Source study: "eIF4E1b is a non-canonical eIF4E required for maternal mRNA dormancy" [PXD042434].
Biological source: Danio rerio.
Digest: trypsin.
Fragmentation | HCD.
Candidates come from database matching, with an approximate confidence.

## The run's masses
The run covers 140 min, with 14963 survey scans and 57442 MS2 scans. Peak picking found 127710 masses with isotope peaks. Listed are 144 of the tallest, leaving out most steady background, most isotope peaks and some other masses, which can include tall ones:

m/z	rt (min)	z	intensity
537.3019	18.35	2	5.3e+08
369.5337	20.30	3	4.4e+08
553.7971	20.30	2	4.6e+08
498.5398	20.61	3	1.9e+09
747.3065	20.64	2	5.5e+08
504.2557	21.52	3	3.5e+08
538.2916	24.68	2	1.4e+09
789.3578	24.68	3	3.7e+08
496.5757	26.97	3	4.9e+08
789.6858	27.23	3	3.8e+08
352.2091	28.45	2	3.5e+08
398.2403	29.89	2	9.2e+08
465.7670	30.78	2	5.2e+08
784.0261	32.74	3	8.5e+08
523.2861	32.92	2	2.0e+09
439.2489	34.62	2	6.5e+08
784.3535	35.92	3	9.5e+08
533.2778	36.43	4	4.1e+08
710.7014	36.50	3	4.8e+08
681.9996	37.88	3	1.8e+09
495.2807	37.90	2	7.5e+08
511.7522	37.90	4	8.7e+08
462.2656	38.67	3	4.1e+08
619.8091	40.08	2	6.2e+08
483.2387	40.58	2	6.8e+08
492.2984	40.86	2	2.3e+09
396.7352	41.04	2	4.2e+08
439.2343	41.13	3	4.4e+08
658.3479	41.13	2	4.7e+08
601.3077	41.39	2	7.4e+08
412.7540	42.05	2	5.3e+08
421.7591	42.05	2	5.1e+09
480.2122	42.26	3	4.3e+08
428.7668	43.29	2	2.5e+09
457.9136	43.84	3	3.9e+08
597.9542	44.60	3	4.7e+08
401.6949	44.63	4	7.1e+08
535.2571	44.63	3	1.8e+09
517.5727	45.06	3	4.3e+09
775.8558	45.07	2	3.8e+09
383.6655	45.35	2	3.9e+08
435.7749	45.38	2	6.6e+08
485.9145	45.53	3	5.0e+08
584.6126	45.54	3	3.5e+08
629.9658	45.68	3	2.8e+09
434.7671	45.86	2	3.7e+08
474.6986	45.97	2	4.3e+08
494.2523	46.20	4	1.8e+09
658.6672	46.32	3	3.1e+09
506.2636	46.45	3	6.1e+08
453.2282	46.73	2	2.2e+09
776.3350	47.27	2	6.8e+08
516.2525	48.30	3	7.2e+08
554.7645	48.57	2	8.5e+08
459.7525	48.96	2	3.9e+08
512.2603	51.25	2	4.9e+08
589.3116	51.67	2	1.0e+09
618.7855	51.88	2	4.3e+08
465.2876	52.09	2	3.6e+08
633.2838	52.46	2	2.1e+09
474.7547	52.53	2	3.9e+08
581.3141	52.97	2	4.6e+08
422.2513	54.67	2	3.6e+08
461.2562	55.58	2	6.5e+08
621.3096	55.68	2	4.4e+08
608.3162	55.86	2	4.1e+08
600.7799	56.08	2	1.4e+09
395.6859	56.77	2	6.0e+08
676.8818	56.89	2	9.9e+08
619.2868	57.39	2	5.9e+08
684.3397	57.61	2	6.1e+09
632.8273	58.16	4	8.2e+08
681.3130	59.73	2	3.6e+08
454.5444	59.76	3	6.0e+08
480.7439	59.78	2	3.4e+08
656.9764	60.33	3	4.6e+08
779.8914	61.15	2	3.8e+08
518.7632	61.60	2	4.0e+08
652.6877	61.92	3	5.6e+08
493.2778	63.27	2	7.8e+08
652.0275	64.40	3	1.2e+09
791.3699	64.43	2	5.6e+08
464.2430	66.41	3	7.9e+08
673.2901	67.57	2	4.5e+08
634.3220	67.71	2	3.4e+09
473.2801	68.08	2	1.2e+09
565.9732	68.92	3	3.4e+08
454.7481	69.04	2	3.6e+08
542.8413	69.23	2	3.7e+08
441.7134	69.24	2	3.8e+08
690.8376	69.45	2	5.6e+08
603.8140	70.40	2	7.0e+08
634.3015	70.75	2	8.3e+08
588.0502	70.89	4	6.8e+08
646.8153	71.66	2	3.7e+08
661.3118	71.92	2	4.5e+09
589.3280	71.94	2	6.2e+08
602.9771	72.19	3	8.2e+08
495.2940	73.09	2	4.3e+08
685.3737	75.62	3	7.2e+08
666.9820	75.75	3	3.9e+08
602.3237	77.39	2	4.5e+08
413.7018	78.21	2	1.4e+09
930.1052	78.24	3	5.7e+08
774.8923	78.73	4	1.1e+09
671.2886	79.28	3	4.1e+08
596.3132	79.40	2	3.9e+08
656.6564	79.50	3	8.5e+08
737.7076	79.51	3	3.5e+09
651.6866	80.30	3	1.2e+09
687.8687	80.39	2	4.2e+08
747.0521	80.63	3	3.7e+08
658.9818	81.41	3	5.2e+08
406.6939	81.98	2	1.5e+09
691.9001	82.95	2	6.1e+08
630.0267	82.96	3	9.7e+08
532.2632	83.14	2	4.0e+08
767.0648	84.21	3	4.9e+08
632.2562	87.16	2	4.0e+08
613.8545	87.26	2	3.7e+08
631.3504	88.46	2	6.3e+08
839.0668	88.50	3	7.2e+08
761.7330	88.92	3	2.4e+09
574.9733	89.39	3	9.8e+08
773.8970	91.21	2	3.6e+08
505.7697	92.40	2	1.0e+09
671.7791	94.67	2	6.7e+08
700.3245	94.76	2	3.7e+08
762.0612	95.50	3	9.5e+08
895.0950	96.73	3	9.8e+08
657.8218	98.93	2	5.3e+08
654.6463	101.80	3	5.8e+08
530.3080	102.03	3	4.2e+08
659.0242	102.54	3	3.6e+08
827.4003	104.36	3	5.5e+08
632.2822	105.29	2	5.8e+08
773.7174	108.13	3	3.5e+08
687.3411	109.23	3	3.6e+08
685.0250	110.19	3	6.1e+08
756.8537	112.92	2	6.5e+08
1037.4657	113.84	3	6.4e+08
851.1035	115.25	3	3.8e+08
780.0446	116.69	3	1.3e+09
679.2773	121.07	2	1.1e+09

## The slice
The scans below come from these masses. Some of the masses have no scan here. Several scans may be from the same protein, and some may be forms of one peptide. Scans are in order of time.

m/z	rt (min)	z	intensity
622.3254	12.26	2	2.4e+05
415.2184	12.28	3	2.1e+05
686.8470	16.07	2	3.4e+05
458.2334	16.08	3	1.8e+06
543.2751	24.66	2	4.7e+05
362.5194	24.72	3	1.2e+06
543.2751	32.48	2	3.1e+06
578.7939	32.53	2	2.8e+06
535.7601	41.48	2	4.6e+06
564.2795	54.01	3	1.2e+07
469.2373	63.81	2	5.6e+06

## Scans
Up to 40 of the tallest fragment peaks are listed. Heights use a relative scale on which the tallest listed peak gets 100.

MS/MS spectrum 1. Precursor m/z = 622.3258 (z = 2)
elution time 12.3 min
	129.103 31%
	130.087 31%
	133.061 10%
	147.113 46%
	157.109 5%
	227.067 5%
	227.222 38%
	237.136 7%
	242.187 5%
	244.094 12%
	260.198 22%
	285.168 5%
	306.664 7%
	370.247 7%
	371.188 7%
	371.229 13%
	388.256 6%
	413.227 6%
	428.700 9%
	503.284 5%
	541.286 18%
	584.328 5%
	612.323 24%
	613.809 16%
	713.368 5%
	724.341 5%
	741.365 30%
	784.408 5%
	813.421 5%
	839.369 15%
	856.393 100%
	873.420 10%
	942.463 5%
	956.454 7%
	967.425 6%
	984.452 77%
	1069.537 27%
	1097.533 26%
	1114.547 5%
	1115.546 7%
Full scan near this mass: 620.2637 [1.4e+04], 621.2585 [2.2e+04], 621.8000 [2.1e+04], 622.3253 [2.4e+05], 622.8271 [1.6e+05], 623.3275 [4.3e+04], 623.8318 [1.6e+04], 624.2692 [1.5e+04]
Identified fragments:
  856.393 b7
  984.452 b8
  147.113 y1
  130.087 y1-NH3
  129.103 y1-H2O
  741.365 b6
  1069.537 y9-H2O
  1097.533 b9
  612.323 b5
  260.198 y2
  541.286 b4
  613.809 p-NH3²⁺
  839.369 b7-NH3
  371.229 y3-NH3
  244.094 int DQ
  428.700 b7²⁺
  306.664 b5²⁺
  371.188 b6²⁺
  956.454 a8
  370.247 y3-H2O
  967.425 b8-NH3
  388.256 y3
  413.227 b3
  285.168 b2
  942.463 y8-NH3
  584.328 a5
  242.187 y2-H2O
  503.284 y4
  713.368 a6
  724.341 b6-NH3
Possible identities:
1) RQQQAEDQLK (confidence 99%)
From: Myosin-9a isoform X1 (myh9a, A0A8M2BD16)

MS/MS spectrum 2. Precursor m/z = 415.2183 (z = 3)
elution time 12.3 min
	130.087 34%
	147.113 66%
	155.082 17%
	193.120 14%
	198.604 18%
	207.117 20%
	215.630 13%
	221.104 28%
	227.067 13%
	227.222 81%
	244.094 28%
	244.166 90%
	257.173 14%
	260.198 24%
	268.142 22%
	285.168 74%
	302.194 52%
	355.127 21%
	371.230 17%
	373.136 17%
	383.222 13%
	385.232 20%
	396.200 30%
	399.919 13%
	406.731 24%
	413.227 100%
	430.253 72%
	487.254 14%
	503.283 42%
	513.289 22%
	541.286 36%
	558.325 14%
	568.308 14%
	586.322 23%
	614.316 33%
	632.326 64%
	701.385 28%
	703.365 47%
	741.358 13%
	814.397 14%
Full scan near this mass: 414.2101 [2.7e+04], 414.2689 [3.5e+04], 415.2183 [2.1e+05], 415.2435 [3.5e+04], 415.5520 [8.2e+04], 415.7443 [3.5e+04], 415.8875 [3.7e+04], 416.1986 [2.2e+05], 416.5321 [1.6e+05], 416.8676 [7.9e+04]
The same neutral mass as scan 1, at another charge and at about the same time. The peaks in common include scan 1's b2, b3, b4, y1, y2 and y4.
Identified fragments:
  413.227 b3
  285.168 b2
  147.113 y1
  632.326 y5
  703.365 y6
  503.283 y4
  541.286 b4
  130.087 y1-NH3
  614.316 y5-H2O
  396.200 b3-NH3
  244.094 int DQ
  260.198 y2
  513.289 a4
  268.142 b2-NH3
  355.127 int EDQ-H2O
  385.232 a3
  207.117 b3²⁺
  198.604 b3-NH3²⁺
  373.136 int EDQ
  371.230 y3-NH3
  814.397 y7-NH3
  257.173 a2
Possible identities:
1) RQQQAEDQLK (confidence 99%)
From: Myosin-9a isoform X1 (myh9a, A0A8M2BD16)

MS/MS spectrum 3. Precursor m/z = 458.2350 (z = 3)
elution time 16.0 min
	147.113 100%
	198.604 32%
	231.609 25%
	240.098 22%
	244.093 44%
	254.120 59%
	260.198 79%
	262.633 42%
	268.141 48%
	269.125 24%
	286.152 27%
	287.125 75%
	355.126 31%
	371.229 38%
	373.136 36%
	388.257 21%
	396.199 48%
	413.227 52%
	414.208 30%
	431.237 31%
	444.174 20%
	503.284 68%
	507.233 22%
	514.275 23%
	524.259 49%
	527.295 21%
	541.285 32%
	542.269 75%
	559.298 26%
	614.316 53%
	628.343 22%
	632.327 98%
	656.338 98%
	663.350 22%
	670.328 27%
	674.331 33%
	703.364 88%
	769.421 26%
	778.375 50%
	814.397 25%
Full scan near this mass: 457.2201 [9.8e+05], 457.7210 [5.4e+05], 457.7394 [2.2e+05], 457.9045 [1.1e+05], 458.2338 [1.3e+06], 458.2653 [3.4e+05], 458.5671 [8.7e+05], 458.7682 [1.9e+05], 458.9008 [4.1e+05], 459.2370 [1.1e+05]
Relative to scan 1, this peptide measures about 129.05 Da heavier. Recurring here: scan 1's y1, y2, y3 and y4. Shifted by that mass: that scan's b2 to 414.208 (b3 here), b3 to 542.269 (b4 here), b4 to 670.328 (b5 here).
Identified fragments:
  147.113 y1
  632.327 y5
  703.364 y6
  260.198 y2
  542.269 b4
  503.284 y4
  614.316 y5-H2O
  413.227 int RQQ
  524.259 b4-H2O
  396.199 b3-H2O
  268.141 b2-H2O
  244.093 int DQ
  262.633 b4-H2O²⁺
  371.229 y3-NH3
  373.136 int EDQ
  541.285 int RQQQ
  198.604 b3-H2O²⁺
  355.126 int EDQ-H2O
  414.208 b3
  286.152 b2
  670.328 b5
  814.397 y7-NH3
  269.125 b2-NH3
  514.275 a4
  388.257 y3
  444.174 int QAED
Possible identities:
1) ERQQQAEDQLK (confidence 99%)
From: Myosin-9a isoform X1 (myh9a, A0A8M2BD16)

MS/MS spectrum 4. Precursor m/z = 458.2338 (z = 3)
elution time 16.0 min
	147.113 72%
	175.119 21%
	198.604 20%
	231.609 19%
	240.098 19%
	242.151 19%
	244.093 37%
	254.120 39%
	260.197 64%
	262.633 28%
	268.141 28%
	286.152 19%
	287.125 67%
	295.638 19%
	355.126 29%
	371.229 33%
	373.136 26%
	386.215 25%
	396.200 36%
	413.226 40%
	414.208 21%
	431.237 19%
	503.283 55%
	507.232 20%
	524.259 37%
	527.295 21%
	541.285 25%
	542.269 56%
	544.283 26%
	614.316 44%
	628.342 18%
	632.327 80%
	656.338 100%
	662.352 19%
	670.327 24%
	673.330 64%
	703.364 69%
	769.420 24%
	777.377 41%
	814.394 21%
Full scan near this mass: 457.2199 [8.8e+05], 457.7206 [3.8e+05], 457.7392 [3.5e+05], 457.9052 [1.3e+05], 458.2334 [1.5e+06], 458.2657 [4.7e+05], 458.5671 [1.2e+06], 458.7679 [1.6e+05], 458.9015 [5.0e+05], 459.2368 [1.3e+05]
Same precursor as scan 3 and at about the same time. Shared peaks include that scan's b3, b4, b5, y1, y2, y4, y5 and y6.
Identified fragments:
  632.327 y5
  147.113 y1
  703.364 y6
  260.197 y2
  542.269 b4
  503.283 y4
  614.316 y5-H2O
  413.226 int RQQ
  524.259 b4-H2O
  244.093 int DQ
  396.200 b3-H2O
  371.229 y3-NH3
  355.126 int EDQ-H2O
  268.141 b2-H2O
  262.633 b4-H2O²⁺
  373.136 int EDQ
  386.215 a3
  541.285 int RQQQ
  670.327 b5
  414.208 b3
  814.394 y7-NH3
  198.604 b3-H2O²⁺
  242.151 int QL
  286.152 b2
Possible identities:
1) ERQQQAEDQLK (confidence 99%)
From: Myosin-9a isoform X1 (myh9a, A0A8M2BD16)

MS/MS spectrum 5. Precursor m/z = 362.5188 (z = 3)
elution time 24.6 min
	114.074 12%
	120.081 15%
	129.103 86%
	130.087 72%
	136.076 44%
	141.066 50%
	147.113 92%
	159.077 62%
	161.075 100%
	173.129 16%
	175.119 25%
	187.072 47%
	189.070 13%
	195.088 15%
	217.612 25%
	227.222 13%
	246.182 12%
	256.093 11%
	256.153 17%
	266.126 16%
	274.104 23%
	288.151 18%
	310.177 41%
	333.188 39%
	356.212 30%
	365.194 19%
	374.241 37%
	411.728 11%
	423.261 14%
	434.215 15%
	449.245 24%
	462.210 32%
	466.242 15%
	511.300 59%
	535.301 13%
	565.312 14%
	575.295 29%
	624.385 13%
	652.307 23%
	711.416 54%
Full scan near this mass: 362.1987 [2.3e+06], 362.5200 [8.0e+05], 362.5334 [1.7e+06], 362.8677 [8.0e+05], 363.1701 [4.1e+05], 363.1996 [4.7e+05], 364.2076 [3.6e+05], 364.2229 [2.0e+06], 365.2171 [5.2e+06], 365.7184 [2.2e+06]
Identified fragments:
  161.075 a2
  147.113 y1
  129.103 y1-H2O
  130.087 y1-NH3
  159.077 int GE-CO
  511.300 y5
  711.416 y7
  187.072 int GE
  374.241 y4
  356.212 y7²⁺
  449.245 y9²⁺
  274.104 int GES
  365.194 int HGAV
  256.153 y5²⁺
  266.126 int HGA
  195.088 int HG
  624.385 y6
  189.070 b2
  246.182 y2
  411.728 y8-H2O²⁺
  256.093 int GES-H2O
Possible identities:
1) GMGESLHGAVK (confidence 99%)
From: Myosin-9a isoform X1 (myh9a, A0A8M2BD16)

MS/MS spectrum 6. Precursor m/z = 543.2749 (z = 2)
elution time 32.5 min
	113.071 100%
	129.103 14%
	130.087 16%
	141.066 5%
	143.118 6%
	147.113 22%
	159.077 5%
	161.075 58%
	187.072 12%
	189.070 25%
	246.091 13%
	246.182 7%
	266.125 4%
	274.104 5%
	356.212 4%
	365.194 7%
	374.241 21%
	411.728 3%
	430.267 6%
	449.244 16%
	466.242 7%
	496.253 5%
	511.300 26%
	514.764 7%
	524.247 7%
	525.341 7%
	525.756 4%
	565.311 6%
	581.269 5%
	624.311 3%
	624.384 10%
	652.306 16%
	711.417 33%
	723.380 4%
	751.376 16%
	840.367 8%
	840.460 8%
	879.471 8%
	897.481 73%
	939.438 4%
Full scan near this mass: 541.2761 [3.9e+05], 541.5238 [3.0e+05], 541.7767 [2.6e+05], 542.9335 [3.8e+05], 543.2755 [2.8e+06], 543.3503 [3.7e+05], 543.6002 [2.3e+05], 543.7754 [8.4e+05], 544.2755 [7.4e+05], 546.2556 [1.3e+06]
Same neutral mass as scan 5, in a different charge state, but 8 min later. The peaks in common include scan 5's y1, y2, y4, y5, y6, y7, y7²⁺ and y9²⁺.
Identified fragments:
  897.481 y9
  161.075 a2
  711.417 y7
  511.300 y5
  189.070 b2
  147.113 y1
  374.241 y4
  130.087 y1-NH3
  449.244 y9²⁺
  129.103 y1-H2O
  246.091 b3
  187.072 int GE
  624.384 y6
  840.460 y8
  879.471 y9-H2O
  840.367 b9
  365.194 int HGAV
  514.764 y10²⁺
  246.182 y2
  159.077 int GE-CO
  274.104 int GES
  266.125 int HGA
  939.438 b10
  356.212 y7²⁺
  411.728 y8-H2O²⁺
Possible identities:
1) GMGESLHGAVK (confidence 99%)
From: Myosin-9a isoform X1 (myh9a, A0A8M2BD16)

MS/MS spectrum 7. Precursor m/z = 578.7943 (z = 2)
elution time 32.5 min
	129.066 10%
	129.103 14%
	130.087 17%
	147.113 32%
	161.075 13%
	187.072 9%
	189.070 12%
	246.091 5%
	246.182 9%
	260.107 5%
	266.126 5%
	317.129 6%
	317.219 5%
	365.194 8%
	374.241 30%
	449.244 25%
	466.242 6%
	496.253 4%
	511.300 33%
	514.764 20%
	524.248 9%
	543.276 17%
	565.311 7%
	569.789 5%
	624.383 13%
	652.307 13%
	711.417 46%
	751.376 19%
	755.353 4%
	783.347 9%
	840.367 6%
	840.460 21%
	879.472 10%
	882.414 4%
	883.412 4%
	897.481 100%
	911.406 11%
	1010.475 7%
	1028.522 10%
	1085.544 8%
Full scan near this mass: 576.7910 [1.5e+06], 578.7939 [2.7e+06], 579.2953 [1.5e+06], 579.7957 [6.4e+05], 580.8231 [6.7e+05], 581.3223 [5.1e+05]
Relative to scan 6, this peptide measures about 71.04 Da heavier. The peaks in common include scan 6's y4, y5, y6, y7, y8, y9, y9²⁺ and y10²⁺. Moved by the same mass: that scan's b2 to 260.107 (b3 here), b3 to 317.129 (b4 here), b9 to 911.406 (b10 here), b10 to 1010.475 (b11 here).
Identified fragments:
  897.481 y9
  711.417 y7
  511.300 y5
  147.113 y1
  374.241 y4
  449.244 y9²⁺
  840.460 y8
  514.764 y10²⁺
  130.087 y1-NH3
  543.276 y11²⁺
  129.103 y1-H2O
  161.075 int GM-CO
  624.383 y6
  189.070 int GM
  911.406 b10
  879.472 y9-H2O
  129.066 b2
  1028.522 y10
  246.182 y2
  187.072 int GE
  783.347 b8
  365.194 int HGAV
  1085.544 y11
  1010.475 b11
  317.129 b4
  840.367 b9
  246.091 int GMG
  569.789 p-H2O²⁺
  260.107 b3
  266.126 int HGA
  317.219 y3
  883.412 a10
  755.353 a8
Possible identities:
1) AGMGESLHGAVK (confidence 99%)
From: Myosin-9a isoform X1 (myh9a, A0A8M2BD16)

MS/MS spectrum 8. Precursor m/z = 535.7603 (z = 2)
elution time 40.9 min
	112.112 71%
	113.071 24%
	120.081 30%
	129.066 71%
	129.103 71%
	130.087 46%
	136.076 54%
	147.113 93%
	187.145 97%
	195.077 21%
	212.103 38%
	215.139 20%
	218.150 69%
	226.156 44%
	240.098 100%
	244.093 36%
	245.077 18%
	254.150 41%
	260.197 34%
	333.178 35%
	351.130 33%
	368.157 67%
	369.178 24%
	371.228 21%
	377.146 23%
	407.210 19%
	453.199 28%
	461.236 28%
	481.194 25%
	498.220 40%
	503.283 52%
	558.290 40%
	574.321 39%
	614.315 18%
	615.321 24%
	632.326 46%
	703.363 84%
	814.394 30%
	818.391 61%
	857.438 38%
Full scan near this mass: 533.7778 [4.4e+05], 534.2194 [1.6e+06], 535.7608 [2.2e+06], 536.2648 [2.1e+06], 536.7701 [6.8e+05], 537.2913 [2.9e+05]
Against scan 2, the neutral mass is about 173.13 Da lighter. The peaks in common include that scan's y1, y2, y4, y5 and y6. Shifted by that mass: that scan's b3 to 240.098 (b2 here), b4 to 368.157 (b3 here).
Identified fragments:
  240.098 b2
  147.113 y1
  703.363 y6
  129.103 y1-H2O
  368.157 b3
  503.283 y4
  130.087 y1-NH3
  632.326 y5
  212.103 a2
  260.197 y2
  351.130 b3-NH3
  814.394 y7-NH3
  371.228 y3-NH3
  407.210 y7-H2O²⁺
  614.315 y5-H2O
Possible identities:
1) [Gln->pyro-Glu]-QQQAEDQLK (confidence 99%)
From: Myosin-9a isoform X1 (myh9a, A0A8M2BD16)

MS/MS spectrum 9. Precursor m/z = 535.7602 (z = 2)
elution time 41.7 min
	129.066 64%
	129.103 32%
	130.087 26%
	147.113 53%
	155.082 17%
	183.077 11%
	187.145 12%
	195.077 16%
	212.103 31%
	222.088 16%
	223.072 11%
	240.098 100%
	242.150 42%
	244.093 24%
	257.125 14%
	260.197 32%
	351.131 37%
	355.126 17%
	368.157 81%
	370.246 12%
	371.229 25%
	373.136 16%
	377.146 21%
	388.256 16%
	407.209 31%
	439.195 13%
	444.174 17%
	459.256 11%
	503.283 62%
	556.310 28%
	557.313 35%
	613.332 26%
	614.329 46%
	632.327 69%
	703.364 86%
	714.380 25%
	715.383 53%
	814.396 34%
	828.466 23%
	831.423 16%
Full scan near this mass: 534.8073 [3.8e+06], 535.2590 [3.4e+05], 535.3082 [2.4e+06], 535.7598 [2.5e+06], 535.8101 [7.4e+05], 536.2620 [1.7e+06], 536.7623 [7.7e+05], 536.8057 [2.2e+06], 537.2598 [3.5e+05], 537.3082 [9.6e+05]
Same precursor as scan 8. Shared peaks include scan 8's b2, b3, y1, y2, y4, y5 and y6.
Identified fragments:
  240.098 b2
  703.364 y6
  368.157 b3
  632.327 y5
  503.283 y4
  147.113 y1
  351.131 b3-NH3
  814.396 y7-NH3
  129.103 y1-H2O
  260.197 y2
  407.209 y7-H2O²⁺
  212.103 a2
  130.087 y1-NH3
  371.229 y3-NH3
  244.093 int DQ
  355.126 int EDQ-H2O
  444.174 int QAED
  831.423 y7
  373.136 int EDQ
  222.088 b2-H2O
  388.256 y3
  257.125 int QQ
  439.195 b4
  370.246 y3-H2O
  223.072 b2-NH3
Possible identities:
1) [Gln->pyro-Glu]-QQQAEDQLK (confidence 99%)
From: Myosin-9a isoform X1 (myh9a, A0A8M2BD16)
Probable second peptide in the scan: GAILTGPPGTGK [z=2] - b2 129.066, b3 242.150, y5 459.256, y6 556.310, y7 613.332, y8 714.380

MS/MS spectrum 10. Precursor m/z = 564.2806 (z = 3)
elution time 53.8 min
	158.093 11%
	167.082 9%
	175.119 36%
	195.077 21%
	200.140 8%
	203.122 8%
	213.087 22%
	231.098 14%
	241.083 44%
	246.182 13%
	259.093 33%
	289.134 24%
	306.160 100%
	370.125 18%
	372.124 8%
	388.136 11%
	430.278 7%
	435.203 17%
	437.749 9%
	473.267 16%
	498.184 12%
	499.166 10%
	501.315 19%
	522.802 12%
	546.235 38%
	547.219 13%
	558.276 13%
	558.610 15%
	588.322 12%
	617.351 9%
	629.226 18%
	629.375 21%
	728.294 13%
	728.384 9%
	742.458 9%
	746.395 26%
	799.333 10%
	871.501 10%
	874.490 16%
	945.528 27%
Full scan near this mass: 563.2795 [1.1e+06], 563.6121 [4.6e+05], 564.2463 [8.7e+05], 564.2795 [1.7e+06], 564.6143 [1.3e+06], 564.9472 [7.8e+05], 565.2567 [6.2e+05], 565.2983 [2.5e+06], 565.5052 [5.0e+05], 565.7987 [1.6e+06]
Identified fragments:
  241.083 b2-NH3
  259.093 int EE
  945.528 y8
  746.395 y6
  629.226 b5-H2O
  370.125 b3-NH3
  874.490 y7
  473.267 y8²⁺
  558.610 p-H2O³⁺ 13C
  231.098 int EE-CO
  246.182 y2
  728.294 b6-H2O
  558.276 p-H2O³⁺
  498.184 b4-H2O
  522.802 y9²⁺
  588.322 y10²⁺
  388.136 int EEE
  499.166 b4-NH3
  799.333 b7-H2O
  437.749 y7²⁺
  617.351 y5
  728.384 y6-H2O
  200.140 int AK
Possible identities:
1) QEEEMVAKEEELVK (confidence 99%)
From: Myosin-9a isoform X1 (myh9a, A0A8M2BD16)

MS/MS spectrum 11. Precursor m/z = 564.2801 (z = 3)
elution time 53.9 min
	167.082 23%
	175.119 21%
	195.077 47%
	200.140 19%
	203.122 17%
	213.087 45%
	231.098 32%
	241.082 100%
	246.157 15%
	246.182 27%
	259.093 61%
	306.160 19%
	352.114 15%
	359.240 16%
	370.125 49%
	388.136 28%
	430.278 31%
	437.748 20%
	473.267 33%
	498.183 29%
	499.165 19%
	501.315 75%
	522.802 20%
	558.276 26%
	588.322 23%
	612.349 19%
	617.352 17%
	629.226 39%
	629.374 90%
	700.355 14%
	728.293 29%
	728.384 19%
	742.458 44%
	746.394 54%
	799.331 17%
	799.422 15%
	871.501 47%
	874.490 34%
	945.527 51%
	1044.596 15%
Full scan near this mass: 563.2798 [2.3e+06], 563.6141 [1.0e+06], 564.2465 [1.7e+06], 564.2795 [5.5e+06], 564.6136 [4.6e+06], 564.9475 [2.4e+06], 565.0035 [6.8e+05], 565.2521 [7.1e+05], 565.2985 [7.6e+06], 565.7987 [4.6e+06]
The same precursor as scan 10 and at about the same time. Shared peaks include scan 10's y5, y6, y7, y7²⁺, y8, y8²⁺, y9²⁺ and y10²⁺.
Identified fragments:
  241.082 b2-NH3
  259.093 int EE
  746.394 y6
  945.527 y8
  370.125 b3-NH3
  629.226 b5-H2O
  874.490 y7
  473.267 y8²⁺
  231.098 int EE-CO
  728.293 b6-H2O
  498.183 b4-H2O
  388.136 int EEE
  246.182 y2
  558.276 p-H2O³⁺
  588.322 y10²⁺
  437.748 y7²⁺
  522.802 y9²⁺
  499.165 b4-NH3
  200.140 int AK
  728.384 y6-H2O
  617.352 y5
  799.331 b7-H2O
  1044.596 y9
Possible identities:
1) QEEEMVAKEEELVK (confidence 99%)
From: Myosin-9a isoform X1 (myh9a, A0A8M2BD16)

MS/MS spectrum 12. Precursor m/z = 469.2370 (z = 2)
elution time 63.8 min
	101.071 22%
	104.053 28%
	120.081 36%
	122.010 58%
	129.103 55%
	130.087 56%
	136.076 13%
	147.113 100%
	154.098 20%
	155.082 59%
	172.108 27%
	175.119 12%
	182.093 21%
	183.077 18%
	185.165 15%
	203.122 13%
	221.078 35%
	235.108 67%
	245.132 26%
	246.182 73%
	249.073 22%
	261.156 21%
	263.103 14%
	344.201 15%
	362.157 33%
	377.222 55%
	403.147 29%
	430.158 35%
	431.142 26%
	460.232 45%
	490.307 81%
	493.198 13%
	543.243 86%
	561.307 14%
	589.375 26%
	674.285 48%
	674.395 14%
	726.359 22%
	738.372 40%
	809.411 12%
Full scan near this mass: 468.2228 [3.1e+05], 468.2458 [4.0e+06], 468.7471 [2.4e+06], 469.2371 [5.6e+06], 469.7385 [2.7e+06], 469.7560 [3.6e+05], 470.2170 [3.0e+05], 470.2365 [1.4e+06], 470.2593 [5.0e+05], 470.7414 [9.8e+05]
Identified fragments:
  147.113 y1
  543.243 b5-H2O
  490.307 y4
  246.182 y2
  130.087 y1-NH3
  129.103 y1-H2O
  377.222 y3
  674.285 b6-H2O
  460.232 p-H2O²⁺
  738.372 y6
  221.078 int C[+45.9877]V-CO
  430.158 b4-H2O
  362.157 int C[+45.9877]VL
  104.053 immonium M
  172.108 a2
  431.142 b4-NH3
  589.375 y5
  245.132 int LM
  101.071 a1
  249.073 int C[+45.9877]V
  182.093 b2-H2O
  183.077 b2-NH3
  344.201 int VLM
  493.198 int C[+45.9877]VLM
  809.411 y7
Possible identities:
1) QAC[+45.9877]VLMVK (confidence 90%)
From: Myosin-9a isoform X1 (myh9a, A0A8M2BD16)

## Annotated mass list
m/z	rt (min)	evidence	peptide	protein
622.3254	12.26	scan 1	RQQQAEDQLK	myh9a
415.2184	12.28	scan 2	RQQQAEDQLK	myh9a
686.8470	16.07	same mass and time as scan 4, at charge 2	ERQQQAEDQLK	myh9a
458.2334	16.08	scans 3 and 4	ERQQQAEDQLK	myh9a
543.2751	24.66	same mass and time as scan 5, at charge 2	GMGESLHGAVK	myh9a
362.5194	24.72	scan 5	GMGESLHGAVK	myh9a
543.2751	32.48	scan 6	GMGESLHGAVK	myh9a
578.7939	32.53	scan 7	AGMGESLHGAVK	myh9a
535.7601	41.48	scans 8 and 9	[Gln->pyro-Glu]-QQQAEDQLK	myh9a
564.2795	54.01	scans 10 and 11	QEEEMVAKEEELVK	myh9a
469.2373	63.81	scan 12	QAC[+45.9877]VLMVK	myh9a

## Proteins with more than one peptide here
- Scans 1, 2, 3, 4, 5, 6, 7, 8, 9, 10, 11 and 12: 7 peptides of Myosin-9a isoform X1 (myh9a, A0A8M2BD16). These scans cover residues 630-641, 742-749, 847-860 and 863-873 of its 1961 residues.